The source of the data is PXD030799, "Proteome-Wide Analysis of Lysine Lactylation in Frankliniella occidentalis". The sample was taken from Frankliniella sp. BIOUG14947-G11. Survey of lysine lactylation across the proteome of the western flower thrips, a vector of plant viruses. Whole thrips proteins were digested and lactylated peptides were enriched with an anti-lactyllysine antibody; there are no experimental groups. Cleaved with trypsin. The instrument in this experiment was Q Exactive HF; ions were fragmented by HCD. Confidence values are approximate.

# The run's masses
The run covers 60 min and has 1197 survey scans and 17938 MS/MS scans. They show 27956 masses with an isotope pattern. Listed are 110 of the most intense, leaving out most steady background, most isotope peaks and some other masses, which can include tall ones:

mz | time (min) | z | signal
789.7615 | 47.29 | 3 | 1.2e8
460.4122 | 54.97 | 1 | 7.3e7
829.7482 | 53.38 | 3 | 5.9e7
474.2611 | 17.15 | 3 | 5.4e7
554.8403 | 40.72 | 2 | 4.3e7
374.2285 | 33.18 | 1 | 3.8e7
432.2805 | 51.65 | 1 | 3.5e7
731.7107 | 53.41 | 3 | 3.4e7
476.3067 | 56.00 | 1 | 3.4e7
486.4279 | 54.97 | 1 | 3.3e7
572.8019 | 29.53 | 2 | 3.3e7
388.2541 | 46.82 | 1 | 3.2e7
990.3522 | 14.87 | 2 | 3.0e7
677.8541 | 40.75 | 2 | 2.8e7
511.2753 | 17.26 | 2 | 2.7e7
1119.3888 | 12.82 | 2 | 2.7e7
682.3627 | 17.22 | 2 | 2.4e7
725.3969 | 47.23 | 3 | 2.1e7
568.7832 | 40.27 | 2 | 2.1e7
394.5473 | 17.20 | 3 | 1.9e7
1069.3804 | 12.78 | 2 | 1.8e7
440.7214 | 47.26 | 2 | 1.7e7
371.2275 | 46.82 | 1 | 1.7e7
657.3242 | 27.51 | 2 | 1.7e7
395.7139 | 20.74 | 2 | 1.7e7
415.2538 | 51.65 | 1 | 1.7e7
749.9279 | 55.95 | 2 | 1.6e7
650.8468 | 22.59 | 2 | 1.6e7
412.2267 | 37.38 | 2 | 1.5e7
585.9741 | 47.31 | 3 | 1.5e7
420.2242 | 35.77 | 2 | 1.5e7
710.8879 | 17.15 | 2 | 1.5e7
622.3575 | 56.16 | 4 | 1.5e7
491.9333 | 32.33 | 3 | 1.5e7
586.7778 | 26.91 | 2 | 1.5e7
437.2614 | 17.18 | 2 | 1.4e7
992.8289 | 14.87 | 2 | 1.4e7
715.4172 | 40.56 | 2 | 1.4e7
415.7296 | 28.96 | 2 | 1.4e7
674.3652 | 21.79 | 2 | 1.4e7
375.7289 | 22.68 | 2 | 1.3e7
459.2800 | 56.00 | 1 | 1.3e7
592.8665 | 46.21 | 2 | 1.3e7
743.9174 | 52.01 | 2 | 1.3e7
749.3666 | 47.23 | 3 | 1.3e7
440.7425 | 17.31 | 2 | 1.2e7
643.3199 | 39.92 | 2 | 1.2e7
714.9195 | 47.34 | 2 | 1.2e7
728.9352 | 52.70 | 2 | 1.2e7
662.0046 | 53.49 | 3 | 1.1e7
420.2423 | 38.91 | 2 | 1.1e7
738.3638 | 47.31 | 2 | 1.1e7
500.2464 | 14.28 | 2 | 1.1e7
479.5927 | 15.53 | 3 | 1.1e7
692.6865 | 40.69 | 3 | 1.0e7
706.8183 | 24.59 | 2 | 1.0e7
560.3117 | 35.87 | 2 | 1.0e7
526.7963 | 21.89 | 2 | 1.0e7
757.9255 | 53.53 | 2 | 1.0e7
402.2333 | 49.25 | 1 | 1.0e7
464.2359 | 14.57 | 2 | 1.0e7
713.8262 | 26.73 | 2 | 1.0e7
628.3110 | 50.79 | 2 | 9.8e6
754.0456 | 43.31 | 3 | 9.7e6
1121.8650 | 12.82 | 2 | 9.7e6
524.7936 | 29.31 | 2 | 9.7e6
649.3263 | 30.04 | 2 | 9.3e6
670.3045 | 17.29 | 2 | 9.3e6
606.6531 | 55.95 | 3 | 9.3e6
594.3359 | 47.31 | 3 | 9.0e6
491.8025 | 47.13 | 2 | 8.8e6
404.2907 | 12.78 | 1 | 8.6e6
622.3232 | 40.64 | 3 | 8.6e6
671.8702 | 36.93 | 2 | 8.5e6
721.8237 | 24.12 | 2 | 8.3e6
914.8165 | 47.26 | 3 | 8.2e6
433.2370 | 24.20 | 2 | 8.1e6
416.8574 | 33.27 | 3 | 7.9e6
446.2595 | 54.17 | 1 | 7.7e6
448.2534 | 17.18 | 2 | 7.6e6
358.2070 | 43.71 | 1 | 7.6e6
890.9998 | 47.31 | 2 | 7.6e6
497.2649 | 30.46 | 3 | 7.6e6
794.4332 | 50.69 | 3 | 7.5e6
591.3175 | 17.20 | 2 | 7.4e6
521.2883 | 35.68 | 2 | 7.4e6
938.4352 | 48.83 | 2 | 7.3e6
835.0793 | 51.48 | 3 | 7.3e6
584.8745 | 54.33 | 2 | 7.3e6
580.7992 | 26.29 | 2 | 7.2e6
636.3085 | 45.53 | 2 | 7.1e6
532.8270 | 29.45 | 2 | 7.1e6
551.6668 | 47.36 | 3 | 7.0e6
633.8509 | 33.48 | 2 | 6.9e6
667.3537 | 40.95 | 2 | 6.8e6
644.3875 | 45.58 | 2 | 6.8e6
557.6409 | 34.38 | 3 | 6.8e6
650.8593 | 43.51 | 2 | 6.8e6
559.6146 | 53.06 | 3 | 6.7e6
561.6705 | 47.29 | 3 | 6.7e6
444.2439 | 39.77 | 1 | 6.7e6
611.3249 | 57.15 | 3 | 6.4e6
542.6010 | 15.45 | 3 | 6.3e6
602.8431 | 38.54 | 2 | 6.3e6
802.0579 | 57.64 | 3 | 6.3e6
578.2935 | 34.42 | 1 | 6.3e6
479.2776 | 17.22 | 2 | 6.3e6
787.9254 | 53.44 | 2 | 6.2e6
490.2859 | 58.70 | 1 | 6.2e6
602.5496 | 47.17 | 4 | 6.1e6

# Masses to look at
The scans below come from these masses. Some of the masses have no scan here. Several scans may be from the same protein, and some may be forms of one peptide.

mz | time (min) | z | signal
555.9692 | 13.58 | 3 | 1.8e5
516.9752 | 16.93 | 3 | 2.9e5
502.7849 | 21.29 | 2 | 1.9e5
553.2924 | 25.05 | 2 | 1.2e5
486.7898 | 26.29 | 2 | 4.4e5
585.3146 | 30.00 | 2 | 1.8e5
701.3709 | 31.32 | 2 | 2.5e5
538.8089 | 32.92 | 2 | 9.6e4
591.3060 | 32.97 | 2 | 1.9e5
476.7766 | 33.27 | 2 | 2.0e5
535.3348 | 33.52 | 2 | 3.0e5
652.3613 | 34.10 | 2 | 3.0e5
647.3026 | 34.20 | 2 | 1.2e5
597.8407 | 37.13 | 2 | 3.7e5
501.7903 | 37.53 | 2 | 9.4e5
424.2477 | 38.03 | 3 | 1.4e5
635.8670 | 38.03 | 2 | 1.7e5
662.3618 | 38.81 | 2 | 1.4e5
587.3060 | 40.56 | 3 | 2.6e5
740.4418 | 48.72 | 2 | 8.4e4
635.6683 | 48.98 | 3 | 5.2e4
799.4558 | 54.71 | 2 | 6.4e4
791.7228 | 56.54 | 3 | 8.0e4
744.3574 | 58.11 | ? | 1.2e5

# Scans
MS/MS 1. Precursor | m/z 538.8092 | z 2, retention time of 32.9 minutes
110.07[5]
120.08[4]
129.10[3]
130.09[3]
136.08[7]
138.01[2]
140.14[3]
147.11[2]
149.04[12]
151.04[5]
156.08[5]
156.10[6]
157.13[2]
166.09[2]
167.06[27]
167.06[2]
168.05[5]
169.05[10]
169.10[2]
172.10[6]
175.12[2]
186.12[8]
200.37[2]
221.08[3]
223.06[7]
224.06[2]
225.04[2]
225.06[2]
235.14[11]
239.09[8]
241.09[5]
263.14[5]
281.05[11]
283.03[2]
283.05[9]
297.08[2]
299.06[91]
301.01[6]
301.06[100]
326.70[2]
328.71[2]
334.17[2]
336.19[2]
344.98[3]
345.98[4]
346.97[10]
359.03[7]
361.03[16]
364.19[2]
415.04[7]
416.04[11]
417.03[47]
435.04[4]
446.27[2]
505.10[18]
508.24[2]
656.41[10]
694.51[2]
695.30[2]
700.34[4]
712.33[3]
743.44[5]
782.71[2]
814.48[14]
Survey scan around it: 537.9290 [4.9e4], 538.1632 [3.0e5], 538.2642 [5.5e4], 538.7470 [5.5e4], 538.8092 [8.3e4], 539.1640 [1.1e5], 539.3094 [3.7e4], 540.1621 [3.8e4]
Annotated peaks:
* 175.12 = y1+
* 446.27 = y3+
* 656.41 = y5+
* 328.71 = y5++
* 743.44 = y6+
* 814.48 = y7+
* 263.14 = b2+
* 334.17 = b3+
* 235.14 = a2+
* 136.08 = imm(Y)
Suggested sequence: VYASPLAK[+72.0211]R - 40%

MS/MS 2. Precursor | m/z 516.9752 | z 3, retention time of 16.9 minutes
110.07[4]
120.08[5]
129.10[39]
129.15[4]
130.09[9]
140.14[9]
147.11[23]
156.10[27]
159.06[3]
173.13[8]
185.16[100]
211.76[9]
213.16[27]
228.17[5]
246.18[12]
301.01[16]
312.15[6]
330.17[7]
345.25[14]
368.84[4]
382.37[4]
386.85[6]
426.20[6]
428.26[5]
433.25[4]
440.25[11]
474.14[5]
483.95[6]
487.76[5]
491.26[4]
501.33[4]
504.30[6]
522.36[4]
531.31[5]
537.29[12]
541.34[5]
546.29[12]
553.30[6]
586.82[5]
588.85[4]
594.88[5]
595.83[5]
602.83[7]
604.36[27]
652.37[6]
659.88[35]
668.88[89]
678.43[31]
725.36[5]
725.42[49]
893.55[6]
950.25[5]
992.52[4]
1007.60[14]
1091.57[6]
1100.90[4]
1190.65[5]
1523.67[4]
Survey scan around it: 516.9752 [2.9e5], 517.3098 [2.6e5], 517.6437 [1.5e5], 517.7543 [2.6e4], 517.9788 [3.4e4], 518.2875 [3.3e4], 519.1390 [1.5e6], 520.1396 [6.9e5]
Annotated peaks:
* 147.11 = y1+
* 246.18 = y2+
* 345.25 = y3+
* 173.13 = y3++
* 678.43 = y6+
* 893.55 = y8+
* 1007.60 = y9+
* 504.30 = y9++
* 604.36 = y10++
* 668.88 = y11++
* 725.42 = y12++
* 483.95 = y12+++
* 213.16 = b2+
* 553.30 = b9++
* 602.83 = b10++
* 652.37 = b11++
* 129.10 = y1-H2O+
* 130.09 = y1-NH3+
* 228.17 = y2-H2O+
* 659.88 = y11-H2O++
* 185.16 = a2+
* 312.15 = internal EK[+72.0211]-H2O
* 330.17 = internal EK[+72.0211]
* 433.25 = internal PHVV
* 110.07 = imm(H)
Suggested sequence: VIEK[+72.0211]NSKPHVVVK - 90%

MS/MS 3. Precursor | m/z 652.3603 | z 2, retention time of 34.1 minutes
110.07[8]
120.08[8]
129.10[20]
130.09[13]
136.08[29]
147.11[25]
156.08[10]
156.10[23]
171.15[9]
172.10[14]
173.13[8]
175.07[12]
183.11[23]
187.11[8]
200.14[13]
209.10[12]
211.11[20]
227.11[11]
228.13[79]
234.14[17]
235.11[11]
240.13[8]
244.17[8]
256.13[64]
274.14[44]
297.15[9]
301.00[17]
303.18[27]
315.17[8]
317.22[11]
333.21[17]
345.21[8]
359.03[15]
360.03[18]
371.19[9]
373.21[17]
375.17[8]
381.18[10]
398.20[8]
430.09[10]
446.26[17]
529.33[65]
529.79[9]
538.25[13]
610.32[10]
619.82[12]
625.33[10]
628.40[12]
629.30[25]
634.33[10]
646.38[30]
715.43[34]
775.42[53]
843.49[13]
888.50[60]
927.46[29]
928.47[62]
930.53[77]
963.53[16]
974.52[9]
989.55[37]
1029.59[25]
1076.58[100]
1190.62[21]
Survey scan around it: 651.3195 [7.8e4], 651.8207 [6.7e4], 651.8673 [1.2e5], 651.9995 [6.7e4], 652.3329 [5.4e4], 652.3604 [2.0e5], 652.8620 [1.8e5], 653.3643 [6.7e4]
Annotated peaks:
* 147.11 = y1+
* 317.22 = y3+
* 446.26 = y4+
* 646.38 = y5+
* 775.42 = y6+
* 888.50 = y7+
* 989.55 = y8+
* 1076.58 = y9+
* 1190.62 = y10+
* 228.13 = b2+
* 315.17 = b3+
* 129.10 = y1-H2O+
* 130.09 = y1-NH3+
* 529.79 = y9-H2O++
* 211.11 = b2-NH3+
* 297.15 = b3-H2O+
* 398.20 = b4-H2O+
* 200.14 = a2+
Suggested sequence: LNSTLEK[+72.0211]EGIK - 90%

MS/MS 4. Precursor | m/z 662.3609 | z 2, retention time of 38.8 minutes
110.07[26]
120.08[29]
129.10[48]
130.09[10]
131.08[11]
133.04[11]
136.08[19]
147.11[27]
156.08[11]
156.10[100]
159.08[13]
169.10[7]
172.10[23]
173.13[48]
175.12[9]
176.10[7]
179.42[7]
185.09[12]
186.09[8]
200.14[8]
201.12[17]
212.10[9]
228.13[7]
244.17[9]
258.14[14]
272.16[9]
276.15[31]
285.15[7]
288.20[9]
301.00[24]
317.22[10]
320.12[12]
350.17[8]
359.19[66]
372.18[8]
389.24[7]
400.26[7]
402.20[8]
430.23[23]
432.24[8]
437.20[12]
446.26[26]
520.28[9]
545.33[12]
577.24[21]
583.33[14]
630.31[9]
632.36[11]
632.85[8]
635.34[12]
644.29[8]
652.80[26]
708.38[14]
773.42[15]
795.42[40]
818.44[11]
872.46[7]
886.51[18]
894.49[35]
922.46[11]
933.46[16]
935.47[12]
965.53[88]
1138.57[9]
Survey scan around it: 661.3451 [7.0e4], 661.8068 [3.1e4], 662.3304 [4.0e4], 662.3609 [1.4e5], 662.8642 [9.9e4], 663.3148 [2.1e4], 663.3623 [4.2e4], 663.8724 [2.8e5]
Annotated peaks:
* 276.15 = y2+
* 389.24 = y3+
* 446.26 = y4+
* 545.33 = y5+
* 795.42 = y7+
* 894.49 = y8+
* 965.53 = y9+
* 583.33 = y10++
* 159.08 = b2+
* 359.19 = b3+
* 430.23 = b4+
* 258.14 = y2-H2O+
* 131.08 = a2+
* 350.17 = internal VSY
* 136.08 = imm(Y)
Suggested sequence: TGK[+72.0211]AVSYVGLKE - 90%

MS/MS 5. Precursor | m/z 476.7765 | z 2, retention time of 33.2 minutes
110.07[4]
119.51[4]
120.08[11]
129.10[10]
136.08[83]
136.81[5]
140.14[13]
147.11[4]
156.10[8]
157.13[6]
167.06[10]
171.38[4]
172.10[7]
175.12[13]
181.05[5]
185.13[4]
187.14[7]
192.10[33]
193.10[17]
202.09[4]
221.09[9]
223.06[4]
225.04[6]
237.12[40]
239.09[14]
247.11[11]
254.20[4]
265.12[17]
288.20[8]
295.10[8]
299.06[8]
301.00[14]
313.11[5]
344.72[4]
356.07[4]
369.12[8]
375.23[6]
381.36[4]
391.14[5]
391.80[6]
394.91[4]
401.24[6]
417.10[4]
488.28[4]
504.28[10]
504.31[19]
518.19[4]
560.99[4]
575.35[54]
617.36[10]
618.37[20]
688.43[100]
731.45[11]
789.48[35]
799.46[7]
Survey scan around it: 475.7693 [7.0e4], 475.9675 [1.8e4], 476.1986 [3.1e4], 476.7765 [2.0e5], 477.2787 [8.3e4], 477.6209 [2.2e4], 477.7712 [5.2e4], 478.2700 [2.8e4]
Annotated peaks:
* 175.12 = y1+
* 288.20 = y2+
* 375.23 = y3+
* 575.35 = y4+
* 688.43 = y5+
* 344.72 = y5++
* 789.48 = y6+
* 265.12 = b2+
* 247.11 = b2-H2O+
* 237.12 = a2+
* 401.24 = internal LK[+72.0211]S
* 136.08 = imm(Y)
Suggested sequence: YTLK[+72.0211]SLR - 90%

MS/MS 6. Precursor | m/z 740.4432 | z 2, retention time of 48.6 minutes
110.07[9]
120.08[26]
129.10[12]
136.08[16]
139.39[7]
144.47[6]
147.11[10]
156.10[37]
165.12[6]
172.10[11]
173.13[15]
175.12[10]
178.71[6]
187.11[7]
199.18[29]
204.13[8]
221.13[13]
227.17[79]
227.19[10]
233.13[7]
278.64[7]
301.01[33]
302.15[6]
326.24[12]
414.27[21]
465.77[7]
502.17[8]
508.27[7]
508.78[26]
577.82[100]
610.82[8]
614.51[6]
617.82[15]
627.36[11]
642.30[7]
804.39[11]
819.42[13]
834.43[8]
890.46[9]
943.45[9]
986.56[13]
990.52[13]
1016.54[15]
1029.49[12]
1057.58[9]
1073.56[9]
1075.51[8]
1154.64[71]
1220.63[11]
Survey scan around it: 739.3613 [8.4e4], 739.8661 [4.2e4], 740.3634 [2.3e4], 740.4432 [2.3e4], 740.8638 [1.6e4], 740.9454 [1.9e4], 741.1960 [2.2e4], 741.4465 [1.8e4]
Annotated peaks:
* 147.11 = y1+
* 204.13 = y2+
* 414.27 = y4+
* 1057.58 = y10+
* 1154.64 = y11+
* 577.82 = y11++
* 627.36 = y12++
* 227.17 = b2+
* 326.24 = b3+
* 129.10 = y1-H2O+
* 187.11 = y2-NH3+
* 199.18 = a2+
* 642.30 = internal PAGSK[+72.0211]E
Suggested sequence: ILVPAGSK[+72.0211]EVPIGK - 85%

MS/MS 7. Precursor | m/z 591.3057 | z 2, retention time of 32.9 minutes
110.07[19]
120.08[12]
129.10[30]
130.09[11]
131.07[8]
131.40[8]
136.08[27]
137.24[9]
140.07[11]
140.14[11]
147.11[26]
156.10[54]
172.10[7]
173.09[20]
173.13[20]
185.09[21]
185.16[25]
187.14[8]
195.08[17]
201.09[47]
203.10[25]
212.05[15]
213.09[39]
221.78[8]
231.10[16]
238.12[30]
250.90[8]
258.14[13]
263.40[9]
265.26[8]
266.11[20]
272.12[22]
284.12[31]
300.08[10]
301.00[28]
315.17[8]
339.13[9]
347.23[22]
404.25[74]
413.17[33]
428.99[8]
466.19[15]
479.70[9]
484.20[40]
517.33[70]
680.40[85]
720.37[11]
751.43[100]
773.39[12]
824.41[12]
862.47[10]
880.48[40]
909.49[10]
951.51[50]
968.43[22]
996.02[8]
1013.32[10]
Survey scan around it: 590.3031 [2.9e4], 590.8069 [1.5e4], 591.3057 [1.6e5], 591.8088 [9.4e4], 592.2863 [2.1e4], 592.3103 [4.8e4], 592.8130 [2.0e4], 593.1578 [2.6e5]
Annotated peaks:
* 147.11 = y1+
* 347.23 = y2+
* 404.25 = y3+
* 517.33 = y4+
* 680.40 = y5+
* 751.43 = y6+
* 880.48 = y7+
* 951.51 = y8+
* 231.10 = b2+
* 129.10 = y1-H2O+
* 130.09 = y1-NH3+
* 862.47 = y7-H2O+
* 213.09 = b2-H2O+
* 284.12 = b3-H2O+
* 413.17 = b4-H2O+
* 484.20 = b5-H2O+
* 203.10 = a2+
* 173.09 = internal TA
* 201.09 = internal AE
* 258.14 = internal GK[+72.0211]
* 272.12 = internal AEA
* 136.08 = imm(Y)
Suggested sequence: ETAEAYLGK[+72.0211]K - 90%

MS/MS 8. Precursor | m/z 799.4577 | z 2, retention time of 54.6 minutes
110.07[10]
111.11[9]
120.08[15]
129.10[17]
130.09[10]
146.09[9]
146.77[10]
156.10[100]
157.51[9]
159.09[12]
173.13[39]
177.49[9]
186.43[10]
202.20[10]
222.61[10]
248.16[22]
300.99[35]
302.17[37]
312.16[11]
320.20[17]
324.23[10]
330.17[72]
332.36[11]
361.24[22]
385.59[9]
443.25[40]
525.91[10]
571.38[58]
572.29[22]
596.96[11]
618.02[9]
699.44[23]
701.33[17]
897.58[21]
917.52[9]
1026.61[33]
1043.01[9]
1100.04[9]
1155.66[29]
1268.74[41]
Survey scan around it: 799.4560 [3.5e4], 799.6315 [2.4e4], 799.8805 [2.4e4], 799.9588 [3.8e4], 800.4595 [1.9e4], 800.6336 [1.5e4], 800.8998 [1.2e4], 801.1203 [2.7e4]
Annotated peaks:
* 248.16 = y2+
* 361.24 = y3+
* 571.38 = y5+
* 699.44 = y6+
* 897.58 = y8+
* 1026.61 = y9+
* 1155.66 = y10+
* 1268.74 = y11+
* 330.17 = b2+
* 443.25 = b3+
* 572.29 = b4+
* 701.33 = b5+
* 129.10 = y1-H2O+
* 130.09 = y1-NH3+
* 312.16 = b2-H2O+
* 173.13 = a1+
* 302.17 = a2+
* 324.23 = internal PII
Suggested sequence: K[+72.0211]ELEEVVQPIITK - 90%

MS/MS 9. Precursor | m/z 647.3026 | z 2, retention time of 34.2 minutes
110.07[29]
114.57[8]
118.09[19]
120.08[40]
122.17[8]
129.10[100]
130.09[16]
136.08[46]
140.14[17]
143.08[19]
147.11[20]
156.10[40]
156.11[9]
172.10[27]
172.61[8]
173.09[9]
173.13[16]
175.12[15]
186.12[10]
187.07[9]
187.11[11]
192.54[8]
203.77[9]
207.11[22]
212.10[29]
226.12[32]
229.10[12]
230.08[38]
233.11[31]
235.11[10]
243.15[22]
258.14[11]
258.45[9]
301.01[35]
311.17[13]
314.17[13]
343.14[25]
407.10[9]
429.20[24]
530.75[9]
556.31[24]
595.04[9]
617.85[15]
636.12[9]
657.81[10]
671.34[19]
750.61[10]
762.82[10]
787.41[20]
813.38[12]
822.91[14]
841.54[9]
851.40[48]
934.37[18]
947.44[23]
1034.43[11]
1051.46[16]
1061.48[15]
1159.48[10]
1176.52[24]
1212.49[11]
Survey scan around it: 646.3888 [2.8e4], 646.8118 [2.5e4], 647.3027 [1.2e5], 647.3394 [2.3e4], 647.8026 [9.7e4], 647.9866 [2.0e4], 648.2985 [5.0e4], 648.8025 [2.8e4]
Annotated peaks:
* 118.09 = y1+
* 233.11 = y2+
* 1051.46 = y8+
* 243.15 = b2+
* 947.44 = b7+
* 1061.48 = b8+
* 1176.52 = b9+
* 1034.43 = y8-NH3+
* 226.12 = b2-NH3+
* 1159.48 = b9-NH3+
* 136.08 = imm(Y)
Suggested sequence: KNPK[+72.0211]DYENDV - 35%

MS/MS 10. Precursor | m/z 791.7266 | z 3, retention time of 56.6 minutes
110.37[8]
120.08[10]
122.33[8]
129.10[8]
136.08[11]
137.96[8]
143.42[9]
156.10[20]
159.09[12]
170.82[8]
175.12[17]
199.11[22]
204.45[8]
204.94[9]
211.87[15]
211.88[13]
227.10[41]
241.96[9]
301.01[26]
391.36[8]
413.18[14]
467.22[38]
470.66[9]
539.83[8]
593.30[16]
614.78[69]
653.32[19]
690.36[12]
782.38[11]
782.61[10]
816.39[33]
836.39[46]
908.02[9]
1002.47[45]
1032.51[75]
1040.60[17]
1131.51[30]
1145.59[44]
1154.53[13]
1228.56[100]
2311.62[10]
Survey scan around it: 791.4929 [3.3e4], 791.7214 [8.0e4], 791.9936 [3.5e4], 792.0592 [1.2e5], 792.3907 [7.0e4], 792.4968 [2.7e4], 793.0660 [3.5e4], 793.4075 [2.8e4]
Annotated peaks:
* 175.12 = y1+
* 653.32 = y4+
* 816.39 = y5+
* 1002.47 = y6+
* 1131.51 = y7+
* 1228.56 = y8+
* 614.78 = y8++
* 593.30 = b5+
* 836.39 = b7+
* 467.22 = b8++
* 1032.51 = b9+
* 1145.59 = b10+
* 199.11 = internal EP-CO
* 227.10 = internal EP
* 413.18 = internal PEW
* 136.08 = imm(Y)
* 159.09 = imm(W)
Suggested sequence: DQVLHNEPVIPEWYYK[+58.0055]ER - 40%

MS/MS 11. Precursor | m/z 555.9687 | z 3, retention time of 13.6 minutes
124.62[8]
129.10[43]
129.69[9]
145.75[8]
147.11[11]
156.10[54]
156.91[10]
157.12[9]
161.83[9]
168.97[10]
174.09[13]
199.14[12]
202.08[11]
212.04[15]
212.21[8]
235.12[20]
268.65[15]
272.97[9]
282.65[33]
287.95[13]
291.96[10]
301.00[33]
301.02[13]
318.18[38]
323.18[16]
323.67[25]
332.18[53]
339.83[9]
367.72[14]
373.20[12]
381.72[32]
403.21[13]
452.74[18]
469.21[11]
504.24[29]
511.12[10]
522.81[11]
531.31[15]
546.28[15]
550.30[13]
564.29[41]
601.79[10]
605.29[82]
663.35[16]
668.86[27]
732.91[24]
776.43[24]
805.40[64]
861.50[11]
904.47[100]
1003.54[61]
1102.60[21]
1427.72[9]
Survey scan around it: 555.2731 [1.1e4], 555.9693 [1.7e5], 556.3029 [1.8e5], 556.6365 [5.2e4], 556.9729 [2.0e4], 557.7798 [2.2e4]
Annotated peaks:
* 147.11 = y1+
* 504.24 = y5+
* 605.29 = y6+
* 805.40 = y7+
* 403.21 = y7++
* 904.47 = y8+
* 452.74 = y8++
* 1003.54 = y9+
* 1102.60 = y10+
* 668.86 = y12++
* 732.91 = y13++
* 776.43 = y14++
* 202.08 = b2+
* 564.29 = b5+
* 282.65 = b5++
* 663.35 = b6+
* 332.18 = b6++
* 381.72 = b7++
* 861.50 = b8+
* 531.31 = b9++
* 129.10 = y1-H2O+
* 546.28 = b5-H2O+
* 323.18 = b6-H2O++
* 323.67 = b6-NH3++
* 373.20 = b7-NH3++
* 174.09 = a2+
* 550.30 = precursor-NH3+++
* 199.14 = internal VV
* 235.12 = internal PH
Suggested sequence: NSKPHVVVK[+72.0211]TGQGDK - 90%

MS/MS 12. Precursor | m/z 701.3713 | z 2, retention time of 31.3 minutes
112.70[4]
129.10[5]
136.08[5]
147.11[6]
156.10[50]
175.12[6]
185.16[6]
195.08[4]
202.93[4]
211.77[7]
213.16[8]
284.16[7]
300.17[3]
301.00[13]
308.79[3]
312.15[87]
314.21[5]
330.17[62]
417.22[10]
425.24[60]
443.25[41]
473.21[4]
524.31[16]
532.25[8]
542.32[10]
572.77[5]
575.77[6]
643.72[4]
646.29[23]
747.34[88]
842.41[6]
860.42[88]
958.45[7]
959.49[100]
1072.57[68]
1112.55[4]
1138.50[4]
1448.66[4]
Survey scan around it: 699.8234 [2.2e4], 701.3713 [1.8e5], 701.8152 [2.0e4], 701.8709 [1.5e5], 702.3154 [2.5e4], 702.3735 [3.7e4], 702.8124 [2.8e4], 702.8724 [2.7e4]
Annotated peaks:
* 175.12 = y1+
* 417.22 = y3+
* 532.25 = y4+
* 646.29 = y5+
* 747.34 = y6+
* 860.42 = y7+
* 959.49 = y8+
* 1072.57 = y9+
* 330.17 = b2+
* 443.25 = b3+
* 542.32 = b4+
* 842.41 = y7-H2O+
* 312.15 = b2-H2O+
* 425.24 = b3-H2O+
* 524.31 = b4-H2O+
* 185.16 = internal IV-CO
* 213.16 = internal IV
* 314.21 = internal K[+72.0211]I
Suggested sequence: EK[+72.0211]IVITNDQNR - 90%

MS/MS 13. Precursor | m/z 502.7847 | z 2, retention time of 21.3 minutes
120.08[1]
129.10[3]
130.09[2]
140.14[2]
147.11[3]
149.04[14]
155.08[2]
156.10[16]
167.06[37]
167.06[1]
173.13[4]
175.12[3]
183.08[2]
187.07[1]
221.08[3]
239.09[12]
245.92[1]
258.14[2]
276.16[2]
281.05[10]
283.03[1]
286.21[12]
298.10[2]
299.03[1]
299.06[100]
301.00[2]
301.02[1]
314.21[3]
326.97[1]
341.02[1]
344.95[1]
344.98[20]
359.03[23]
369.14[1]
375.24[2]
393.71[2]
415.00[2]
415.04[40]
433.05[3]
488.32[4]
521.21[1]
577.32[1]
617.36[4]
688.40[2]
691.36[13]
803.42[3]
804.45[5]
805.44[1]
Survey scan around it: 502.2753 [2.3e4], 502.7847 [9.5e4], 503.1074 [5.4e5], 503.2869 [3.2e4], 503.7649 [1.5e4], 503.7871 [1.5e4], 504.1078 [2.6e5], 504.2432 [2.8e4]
Annotated peaks:
* 147.11 = y1+
* 276.16 = y2+
* 577.32 = y5+
* 691.36 = y6+
* 804.45 = y7+
* 314.21 = b2+
* 258.14 = b4++
* 129.10 = y1-H2O+
* 130.09 = y1-NH3+
* 173.13 = a1+
* 286.21 = a2+
Suggested sequence: K[+72.0211]LNSTLEK - 40%

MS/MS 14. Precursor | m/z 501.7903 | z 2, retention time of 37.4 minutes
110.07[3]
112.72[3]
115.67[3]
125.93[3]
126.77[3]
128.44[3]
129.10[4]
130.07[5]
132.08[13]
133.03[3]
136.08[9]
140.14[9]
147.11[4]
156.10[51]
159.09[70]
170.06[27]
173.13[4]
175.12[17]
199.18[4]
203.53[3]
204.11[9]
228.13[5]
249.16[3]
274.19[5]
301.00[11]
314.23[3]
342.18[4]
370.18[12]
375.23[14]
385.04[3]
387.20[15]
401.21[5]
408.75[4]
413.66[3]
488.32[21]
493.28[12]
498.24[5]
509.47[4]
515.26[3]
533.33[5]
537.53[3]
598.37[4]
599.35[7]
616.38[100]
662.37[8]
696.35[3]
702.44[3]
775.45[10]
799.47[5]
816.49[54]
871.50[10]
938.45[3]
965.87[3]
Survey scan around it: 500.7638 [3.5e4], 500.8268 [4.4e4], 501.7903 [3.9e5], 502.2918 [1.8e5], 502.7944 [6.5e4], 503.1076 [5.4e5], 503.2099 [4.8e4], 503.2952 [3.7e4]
Annotated peaks:
* 175.12 = y1+
* 274.19 = y2+
* 375.23 = y3+
* 488.32 = y4+
* 616.38 = y5+
* 816.49 = y6+
* 408.75 = y6++
* 387.20 = b2+
* 515.26 = b3+
* 598.37 = y5-H2O+
* 599.35 = y5-NH3+
* 799.47 = y6-NH3+
* 370.18 = b2-NH3+
* 498.24 = b3-NH3+
* 493.28 = precursor-NH3++
* 159.09 = imm(W)
Suggested sequence: WK[+72.0211]QLTVR - 90%

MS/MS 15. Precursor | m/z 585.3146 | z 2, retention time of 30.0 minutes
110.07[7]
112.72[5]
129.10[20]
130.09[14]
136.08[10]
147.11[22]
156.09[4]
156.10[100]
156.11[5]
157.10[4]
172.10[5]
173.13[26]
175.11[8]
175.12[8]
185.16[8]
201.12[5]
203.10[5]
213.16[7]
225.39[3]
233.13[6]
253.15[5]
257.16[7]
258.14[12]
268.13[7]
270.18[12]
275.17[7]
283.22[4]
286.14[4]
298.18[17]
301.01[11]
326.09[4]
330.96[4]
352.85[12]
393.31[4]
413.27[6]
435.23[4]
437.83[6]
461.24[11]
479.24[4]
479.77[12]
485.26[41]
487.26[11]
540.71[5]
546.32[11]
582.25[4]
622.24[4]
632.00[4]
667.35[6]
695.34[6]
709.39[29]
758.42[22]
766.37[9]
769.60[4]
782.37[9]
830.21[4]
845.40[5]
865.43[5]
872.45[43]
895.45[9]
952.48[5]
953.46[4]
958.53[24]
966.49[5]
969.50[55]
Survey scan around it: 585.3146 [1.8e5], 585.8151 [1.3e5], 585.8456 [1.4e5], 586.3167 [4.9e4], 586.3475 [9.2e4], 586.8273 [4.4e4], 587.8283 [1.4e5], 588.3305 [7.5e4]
Annotated peaks:
* 147.11 = y1+
* 275.17 = y2+
* 546.32 = y5+
* 709.39 = y6+
* 872.45 = y7+
* 969.50 = y8+
* 485.26 = y8++
* 298.18 = b2+
* 461.24 = b3+
* 782.37 = b6+
* 895.45 = b7+
* 129.10 = y1-H2O+
* 130.09 = y1-NH3+
* 257.16 = y2-H2O+
* 258.14 = y2-NH3+
* 952.48 = y8-NH3+
* 173.13 = a1+
* 270.18 = a2+
* 435.23 = internal YTGI
* 582.25 = internal PYYTG
* 695.34 = internal PYYTGI
* 136.08 = imm(Y)
Suggested sequence: K[+72.0211]PYYTGIQK - 90%

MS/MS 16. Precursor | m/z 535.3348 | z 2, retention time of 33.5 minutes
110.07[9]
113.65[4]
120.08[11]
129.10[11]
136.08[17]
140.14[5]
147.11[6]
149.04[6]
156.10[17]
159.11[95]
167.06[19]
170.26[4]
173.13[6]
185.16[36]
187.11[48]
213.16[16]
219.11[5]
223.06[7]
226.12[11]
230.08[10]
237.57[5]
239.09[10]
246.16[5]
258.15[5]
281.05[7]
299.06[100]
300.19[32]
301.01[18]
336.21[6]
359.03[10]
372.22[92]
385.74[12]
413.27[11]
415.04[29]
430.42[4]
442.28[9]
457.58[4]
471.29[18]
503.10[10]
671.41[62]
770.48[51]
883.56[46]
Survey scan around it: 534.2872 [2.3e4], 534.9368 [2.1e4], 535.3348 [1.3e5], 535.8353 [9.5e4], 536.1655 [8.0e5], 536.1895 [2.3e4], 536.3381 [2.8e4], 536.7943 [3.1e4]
Annotated peaks:
* 147.11 = y1+
* 372.22 = y3+
* 471.29 = y4+
* 671.41 = y5+
* 336.21 = y5++
* 770.48 = y6+
* 385.74 = y6++
* 883.56 = y7+
* 442.28 = y7++
* 187.11 = b2+
* 300.19 = b3+
* 129.10 = y1-H2O+
* 258.15 = y2-NH3+
* 159.11 = a2+
* 185.16 = internal VI-CO
* 213.16 = internal VI
* 226.12 = internal PQ
* 413.27 = internal IVK[+72.0211]
Suggested sequence: SVIVK[+72.0211]VPQK - 90%

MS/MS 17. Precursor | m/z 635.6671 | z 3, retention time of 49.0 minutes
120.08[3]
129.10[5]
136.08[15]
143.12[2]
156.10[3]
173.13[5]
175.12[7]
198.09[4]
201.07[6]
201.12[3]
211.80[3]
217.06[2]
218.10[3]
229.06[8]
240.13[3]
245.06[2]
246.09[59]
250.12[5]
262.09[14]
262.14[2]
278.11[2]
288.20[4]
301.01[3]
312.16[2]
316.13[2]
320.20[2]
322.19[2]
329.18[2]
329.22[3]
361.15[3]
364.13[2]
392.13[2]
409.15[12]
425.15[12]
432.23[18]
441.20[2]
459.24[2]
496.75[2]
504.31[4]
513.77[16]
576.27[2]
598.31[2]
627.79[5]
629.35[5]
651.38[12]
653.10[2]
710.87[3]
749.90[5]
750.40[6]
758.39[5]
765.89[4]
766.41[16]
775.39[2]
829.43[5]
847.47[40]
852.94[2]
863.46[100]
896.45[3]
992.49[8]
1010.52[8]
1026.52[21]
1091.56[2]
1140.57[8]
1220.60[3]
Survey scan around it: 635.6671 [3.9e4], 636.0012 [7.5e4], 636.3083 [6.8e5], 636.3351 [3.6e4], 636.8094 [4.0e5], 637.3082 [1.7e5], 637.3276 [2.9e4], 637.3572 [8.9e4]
Annotated peaks:
* 175.12 = y1+
* 322.19 = y2+
* 459.24 = y3+
* 629.35 = y5+
* 758.39 = y6+
* 829.43 = y7+
* 992.49 = y8+
* 496.75 = y8++
* 1091.56 = y9+
* 1220.60 = y10+
* 710.87 = y11++
* 852.94 = y14++
* 896.45 = y15++
* 201.12 = b2+
* 765.89 = y12-H2O++
* 240.13 = b3-H2O+
* 173.13 = a2+
* 120.08 = imm(F)
* 136.08 = imm(Y)
Suggested sequence: LSGVQK[+72.0211]EVYAEGLHFR - 75%

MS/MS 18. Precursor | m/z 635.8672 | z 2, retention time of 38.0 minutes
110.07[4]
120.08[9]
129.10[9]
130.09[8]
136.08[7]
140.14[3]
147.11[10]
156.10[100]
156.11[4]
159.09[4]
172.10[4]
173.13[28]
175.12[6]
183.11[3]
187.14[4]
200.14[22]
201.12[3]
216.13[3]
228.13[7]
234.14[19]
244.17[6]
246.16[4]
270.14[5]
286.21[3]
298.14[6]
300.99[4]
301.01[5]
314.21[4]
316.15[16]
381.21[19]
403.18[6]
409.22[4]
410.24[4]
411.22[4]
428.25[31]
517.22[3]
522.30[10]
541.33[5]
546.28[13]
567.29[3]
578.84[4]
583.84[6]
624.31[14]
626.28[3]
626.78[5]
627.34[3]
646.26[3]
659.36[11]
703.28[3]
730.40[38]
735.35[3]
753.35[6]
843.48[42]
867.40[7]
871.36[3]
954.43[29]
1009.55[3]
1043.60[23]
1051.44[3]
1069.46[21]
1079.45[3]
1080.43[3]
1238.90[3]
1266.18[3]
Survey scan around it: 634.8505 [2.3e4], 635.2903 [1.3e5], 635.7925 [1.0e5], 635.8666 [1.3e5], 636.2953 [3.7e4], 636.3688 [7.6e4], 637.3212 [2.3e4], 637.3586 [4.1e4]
Annotated peaks:
* 175.12 = y1+
* 246.16 = y2+
* 409.22 = y3+
* 546.28 = y4+
* 659.36 = y5+
* 730.40 = y6+
* 843.48 = y7+
* 1043.60 = y8+
* 522.30 = y8++
* 578.84 = y9++
* 228.13 = b2+
* 428.25 = b3+
* 541.33 = b4+
* 410.24 = b3-H2O+
* 411.22 = b3-NH3+
* 200.14 = a2+
* 110.07 = imm(H)
* 136.08 = imm(Y)
Suggested sequence: NLK[+72.0211]IALHYAR - 90%

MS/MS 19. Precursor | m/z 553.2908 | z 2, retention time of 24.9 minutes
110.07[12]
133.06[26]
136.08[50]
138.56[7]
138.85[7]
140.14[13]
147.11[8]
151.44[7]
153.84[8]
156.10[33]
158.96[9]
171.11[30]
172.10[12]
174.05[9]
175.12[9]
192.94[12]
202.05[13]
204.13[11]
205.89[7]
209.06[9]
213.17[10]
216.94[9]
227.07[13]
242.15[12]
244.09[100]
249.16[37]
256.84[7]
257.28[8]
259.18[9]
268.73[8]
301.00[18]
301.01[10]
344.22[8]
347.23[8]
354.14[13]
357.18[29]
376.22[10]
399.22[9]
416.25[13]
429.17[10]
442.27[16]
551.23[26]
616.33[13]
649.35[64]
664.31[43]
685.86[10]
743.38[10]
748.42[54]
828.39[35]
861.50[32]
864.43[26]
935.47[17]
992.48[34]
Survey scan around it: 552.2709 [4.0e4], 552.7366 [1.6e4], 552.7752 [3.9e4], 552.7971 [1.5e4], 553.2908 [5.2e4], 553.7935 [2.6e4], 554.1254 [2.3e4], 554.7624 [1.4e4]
Annotated peaks:
* 147.11 = y1+
* 551.23 = y5+
* 664.31 = y6+
* 864.43 = y7+
* 935.47 = y8+
* 992.48 = y9+
* 171.11 = b2+
* 242.15 = b3+
* 442.27 = b4+
Suggested sequence: LGAK[+72.0211]LSDSDK - 90%

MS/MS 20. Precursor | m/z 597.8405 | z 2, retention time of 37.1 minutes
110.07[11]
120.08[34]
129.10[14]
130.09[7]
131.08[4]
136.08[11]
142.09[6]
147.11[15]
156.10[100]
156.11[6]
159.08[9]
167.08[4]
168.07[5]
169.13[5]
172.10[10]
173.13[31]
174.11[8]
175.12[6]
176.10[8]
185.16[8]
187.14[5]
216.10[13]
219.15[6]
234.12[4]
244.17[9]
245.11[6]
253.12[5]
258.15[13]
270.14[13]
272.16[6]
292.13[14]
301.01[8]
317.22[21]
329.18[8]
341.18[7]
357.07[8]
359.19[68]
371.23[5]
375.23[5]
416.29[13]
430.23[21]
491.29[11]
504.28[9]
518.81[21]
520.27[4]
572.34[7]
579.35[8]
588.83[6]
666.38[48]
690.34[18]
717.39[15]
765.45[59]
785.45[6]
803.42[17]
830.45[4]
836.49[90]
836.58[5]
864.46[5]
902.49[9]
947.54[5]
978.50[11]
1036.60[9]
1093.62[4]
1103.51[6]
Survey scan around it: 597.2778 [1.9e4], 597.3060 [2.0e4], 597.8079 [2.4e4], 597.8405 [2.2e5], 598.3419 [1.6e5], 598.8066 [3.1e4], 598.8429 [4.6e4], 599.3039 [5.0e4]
Relative to scan 4, the neutral mass is about 129.04 Da lighter. Shared peaks include scan 4's b2+, b3+ and b4+. Shifted by that mass: that scan's y2+ to 147.11 (y1+ here), y4+ to 317.22 (y3+ here), y5+ to 416.29 (y4+ here), y7+ to 666.38 (y6+ here), y8+ to 765.45 (y7+ here).
Annotated peaks:
* 147.11 = y1+
* 317.22 = y3+
* 416.29 = y4+
* 579.35 = y5+
* 666.38 = y6+
* 765.45 = y7+
* 836.49 = y8+
* 1036.60 = y9+
* 518.81 = y9++
* 1093.62 = y10+
* 159.08 = b2+
* 359.19 = b3+
* 430.23 = b4+
* 129.10 = y1-H2O+
* 130.09 = y1-NH3+
* 341.18 = b3-H2O+
* 131.08 = a2+
* 588.83 = precursor-H2O++
* 244.17 = internal K[+72.0211]A-CO
* 258.15 = internal GK[+72.0211]
* 272.16 = internal K[+72.0211]A
* 329.18 = internal GK[+72.0211]A
* 371.23 = internal K[+72.0211]AV
* 136.08 = imm(Y)
Suggested sequence: TGK[+72.0211]AVSYVGLK - 90%

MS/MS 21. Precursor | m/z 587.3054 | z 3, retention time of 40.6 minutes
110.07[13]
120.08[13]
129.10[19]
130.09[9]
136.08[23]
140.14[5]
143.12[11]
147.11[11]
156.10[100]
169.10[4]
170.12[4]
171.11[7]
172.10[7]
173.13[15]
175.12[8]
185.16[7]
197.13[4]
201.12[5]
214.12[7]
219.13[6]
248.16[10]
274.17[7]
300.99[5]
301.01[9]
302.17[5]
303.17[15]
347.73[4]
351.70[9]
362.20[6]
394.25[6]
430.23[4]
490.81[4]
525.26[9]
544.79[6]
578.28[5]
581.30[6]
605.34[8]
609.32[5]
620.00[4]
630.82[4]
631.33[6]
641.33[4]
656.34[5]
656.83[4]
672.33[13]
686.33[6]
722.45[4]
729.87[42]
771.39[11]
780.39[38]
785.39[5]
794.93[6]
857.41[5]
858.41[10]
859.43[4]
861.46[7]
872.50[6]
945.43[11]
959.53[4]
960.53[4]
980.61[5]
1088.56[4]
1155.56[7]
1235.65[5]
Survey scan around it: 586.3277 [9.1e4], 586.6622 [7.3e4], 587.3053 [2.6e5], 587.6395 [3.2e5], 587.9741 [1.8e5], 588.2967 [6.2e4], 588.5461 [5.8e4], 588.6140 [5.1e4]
Annotated peaks:
* 147.11 = y1+
* 248.16 = y2+
* 362.20 = y3+
* 525.26 = y4+
* 672.33 = y5+
* 945.43 = y8+
* 1155.56 = y10+
* 578.28 = y10++
* 656.34 = y11++
* 729.87 = y12++
* 780.39 = y13++
* 302.17 = b2+
* 605.34 = b4+
* 303.17 = b4++
* 351.70 = b5++
* 872.50 = b7+
* 959.53 = b8+
* 1088.56 = b9+
* 544.79 = b9++
* 1235.65 = b10+
* 129.10 = y1-H2O+
* 130.09 = y1-NH3+
* 771.39 = y13-H2O++
* 609.32 = b10-H2O++
* 173.13 = a1+
* 274.17 = a2+
* 581.30 = precursor-H2O+++
* 143.12 = internal IG-CO
* 171.11 = internal IG
* 120.08 = imm(F)
* 136.08 = imm(Y)
* 960.53 = b8+ isotope
Suggested sequence: K[+72.0211]TFRPIGSEFYNTK - 90%

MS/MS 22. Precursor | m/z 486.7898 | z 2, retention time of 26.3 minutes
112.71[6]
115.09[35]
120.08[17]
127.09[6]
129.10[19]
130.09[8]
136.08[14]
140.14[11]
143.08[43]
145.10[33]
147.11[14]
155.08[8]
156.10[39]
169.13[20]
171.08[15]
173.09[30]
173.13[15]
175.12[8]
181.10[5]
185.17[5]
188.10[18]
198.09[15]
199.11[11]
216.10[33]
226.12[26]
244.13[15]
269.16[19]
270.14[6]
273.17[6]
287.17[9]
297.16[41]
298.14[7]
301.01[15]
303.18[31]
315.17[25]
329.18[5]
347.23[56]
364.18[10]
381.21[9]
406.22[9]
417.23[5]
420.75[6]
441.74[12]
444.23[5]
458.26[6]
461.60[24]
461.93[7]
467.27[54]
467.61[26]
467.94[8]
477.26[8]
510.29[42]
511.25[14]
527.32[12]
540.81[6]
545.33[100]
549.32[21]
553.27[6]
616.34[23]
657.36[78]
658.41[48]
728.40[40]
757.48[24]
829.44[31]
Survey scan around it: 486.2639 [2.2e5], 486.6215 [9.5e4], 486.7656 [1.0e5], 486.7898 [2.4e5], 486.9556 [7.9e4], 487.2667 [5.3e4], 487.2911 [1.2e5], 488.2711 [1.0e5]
Annotated peaks:
* 147.11 = y1+
* 347.23 = y2+
* 545.33 = y4+
* 273.17 = y4++
* 658.41 = y5+
* 757.48 = y6+
* 216.10 = b2+
* 315.17 = b3+
* 129.10 = y1-H2O+
* 130.09 = y1-NH3+
* 527.32 = y4-H2O+
* 198.09 = b2-H2O+
* 297.16 = b3-H2O+
* 298.14 = b3-NH3+
* 188.10 = a2+
* 287.17 = a3+
Suggested sequence: NTVIPTK[+72.0211]K - 90%

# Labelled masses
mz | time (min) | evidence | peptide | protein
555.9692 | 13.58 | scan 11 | NSKPHVVVK[+72.0211]TGQGDK | Endoplasmic reticulum chaperone BIP (M4XXP6)
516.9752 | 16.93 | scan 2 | VIEK[+72.0211]NSKPHVVVK | Endoplasmic reticulum chaperone BIP (M4XXP6)
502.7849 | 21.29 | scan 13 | K[+72.0211]LNSTLEK (only a guess) | Acetyltransferase component of pyruvate dehydrogenase complex (A0A6J1TQ57), if the peptide is right
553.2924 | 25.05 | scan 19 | LGAK[+72.0211]LSDSDK | Endoplasmic reticulum chaperone BIP (M4XXP6)
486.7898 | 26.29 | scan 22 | NTVIPTK[+72.0211]K | Endoplasmic reticulum chaperone BIP (M4XXP6)
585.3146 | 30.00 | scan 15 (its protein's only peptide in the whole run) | K[+72.0211]PYYTGIQK | NADH dehydrogenase [ubiquinone] 1 subunit C2 (A0A6J1TAB6) (rests on one peptide)
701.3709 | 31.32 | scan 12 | EK[+72.0211]IVITNDQNR | Endoplasmic reticulum chaperone BIP (M4XXP6)
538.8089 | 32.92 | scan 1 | VYASPLAK[+72.0211]R (only a guess) | Acetyltransferase component of pyruvate dehydrogenase complex (A0A6J1TQ57), if the peptide is right
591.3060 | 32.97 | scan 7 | ETAEAYLGK[+72.0211]K | Endoplasmic reticulum chaperone BIP (M4XXP6)
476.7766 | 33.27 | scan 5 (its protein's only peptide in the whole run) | YTLK[+72.0211]SLR | RNA polymerase sigma factor RpoD (A0AAE1LLF4) (rests on one peptide)
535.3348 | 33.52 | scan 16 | SVIVK[+72.0211]VPQK | Aldehyde dehydrogenase, mitochondrial (A0A6J1RTK4)
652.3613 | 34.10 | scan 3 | LNSTLEK[+72.0211]EGIK | Acetyltransferase component of pyruvate dehydrogenase complex (A0A6J1TQ57)
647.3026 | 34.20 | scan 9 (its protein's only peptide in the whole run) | KNPK[+72.0211]DYENDV (only a guess) | Cytochrome b-c1 complex subunit 8 (A0AAE1GZ80), if the peptide is right (rests on one peptide)
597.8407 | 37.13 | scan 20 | TGK[+72.0211]AVSYVGLK | Copper transport protein ATOX1 (A0A6J1SJX9)
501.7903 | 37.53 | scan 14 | WK[+72.0211]QLTVR | ATP synthase subunit g, mitochondrial-like (A0A6J1RZB5)
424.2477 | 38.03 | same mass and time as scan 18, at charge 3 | NLK[+72.0211]IALHYAR | ATP synthase subunit g, mitochondrial-like (A0A6J1RZB5)
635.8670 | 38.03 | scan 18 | NLK[+72.0211]IALHYAR | ATP synthase subunit g, mitochondrial-like (A0A6J1RZB5)
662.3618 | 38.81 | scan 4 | TGK[+72.0211]AVSYVGLKE | Copper transport protein ATOX1 (A0A6J1SJX9)
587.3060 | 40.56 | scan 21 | K[+72.0211]TFRPIGSEFYNTK | Uncharacterized protein LOC113201998 (A0A6J1RTY0)
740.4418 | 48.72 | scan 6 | ILVPAGSK[+72.0211]EVPIGK | Acetyltransferase component of pyruvate dehydrogenase complex (A0A6J1TQ57)
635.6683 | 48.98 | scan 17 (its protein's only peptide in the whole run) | LSGVQK[+72.0211]EVYAEGLHFR (uncertain) | Prohibitin (A0A6J1TNW9), if the peptide is right (rests on one peptide)
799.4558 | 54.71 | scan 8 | K[+72.0211]ELEEVVQPIITK | Endoplasmic reticulum chaperone BIP (M4XXP6)
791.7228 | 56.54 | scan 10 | DQVLHNEPVIPEWYYK[+58.0055]ER (only a guess) | Uncharacterized protein LOC113201998 (A0A6J1RTY0), if the peptide is right
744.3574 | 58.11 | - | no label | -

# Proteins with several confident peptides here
- Scans 2, 7, 8, 11, 12, 19 and 22: 7 peptides of Endoplasmic reticulum chaperone BIP (M4XXP6, Frankliniella occidentalis). These scans cover residues 121-139, 156-165, 441-448, 523-533, 583-592 and 622-634 of its 660 residues.
- Scans 3 and 6: 2 peptides of Acetyltransferase component of pyruvate dehydrogenase complex (LOC113217259, A0A6J1TQ57, Frankliniella occidentalis). These scans cover residues 128-141 and 315-325 of its 500 residues. Scans 1 and 13 may belong here too.
- Scans 4 and 20: 2 peptides of Copper transport protein ATOX1 (LOC113206807, A0A6J1SJX9, Frankliniella occidentalis). These scans cover residues 63-74 of its 74 residues.
- Scans 14 and 18: 2 peptides of ATP synthase subunit g, mitochondrial-like (LOC113203678, A0A6J1RZB5, Frankliniella occidentalis). These scans cover residues 59-68 and 98-104 of its 141 residues.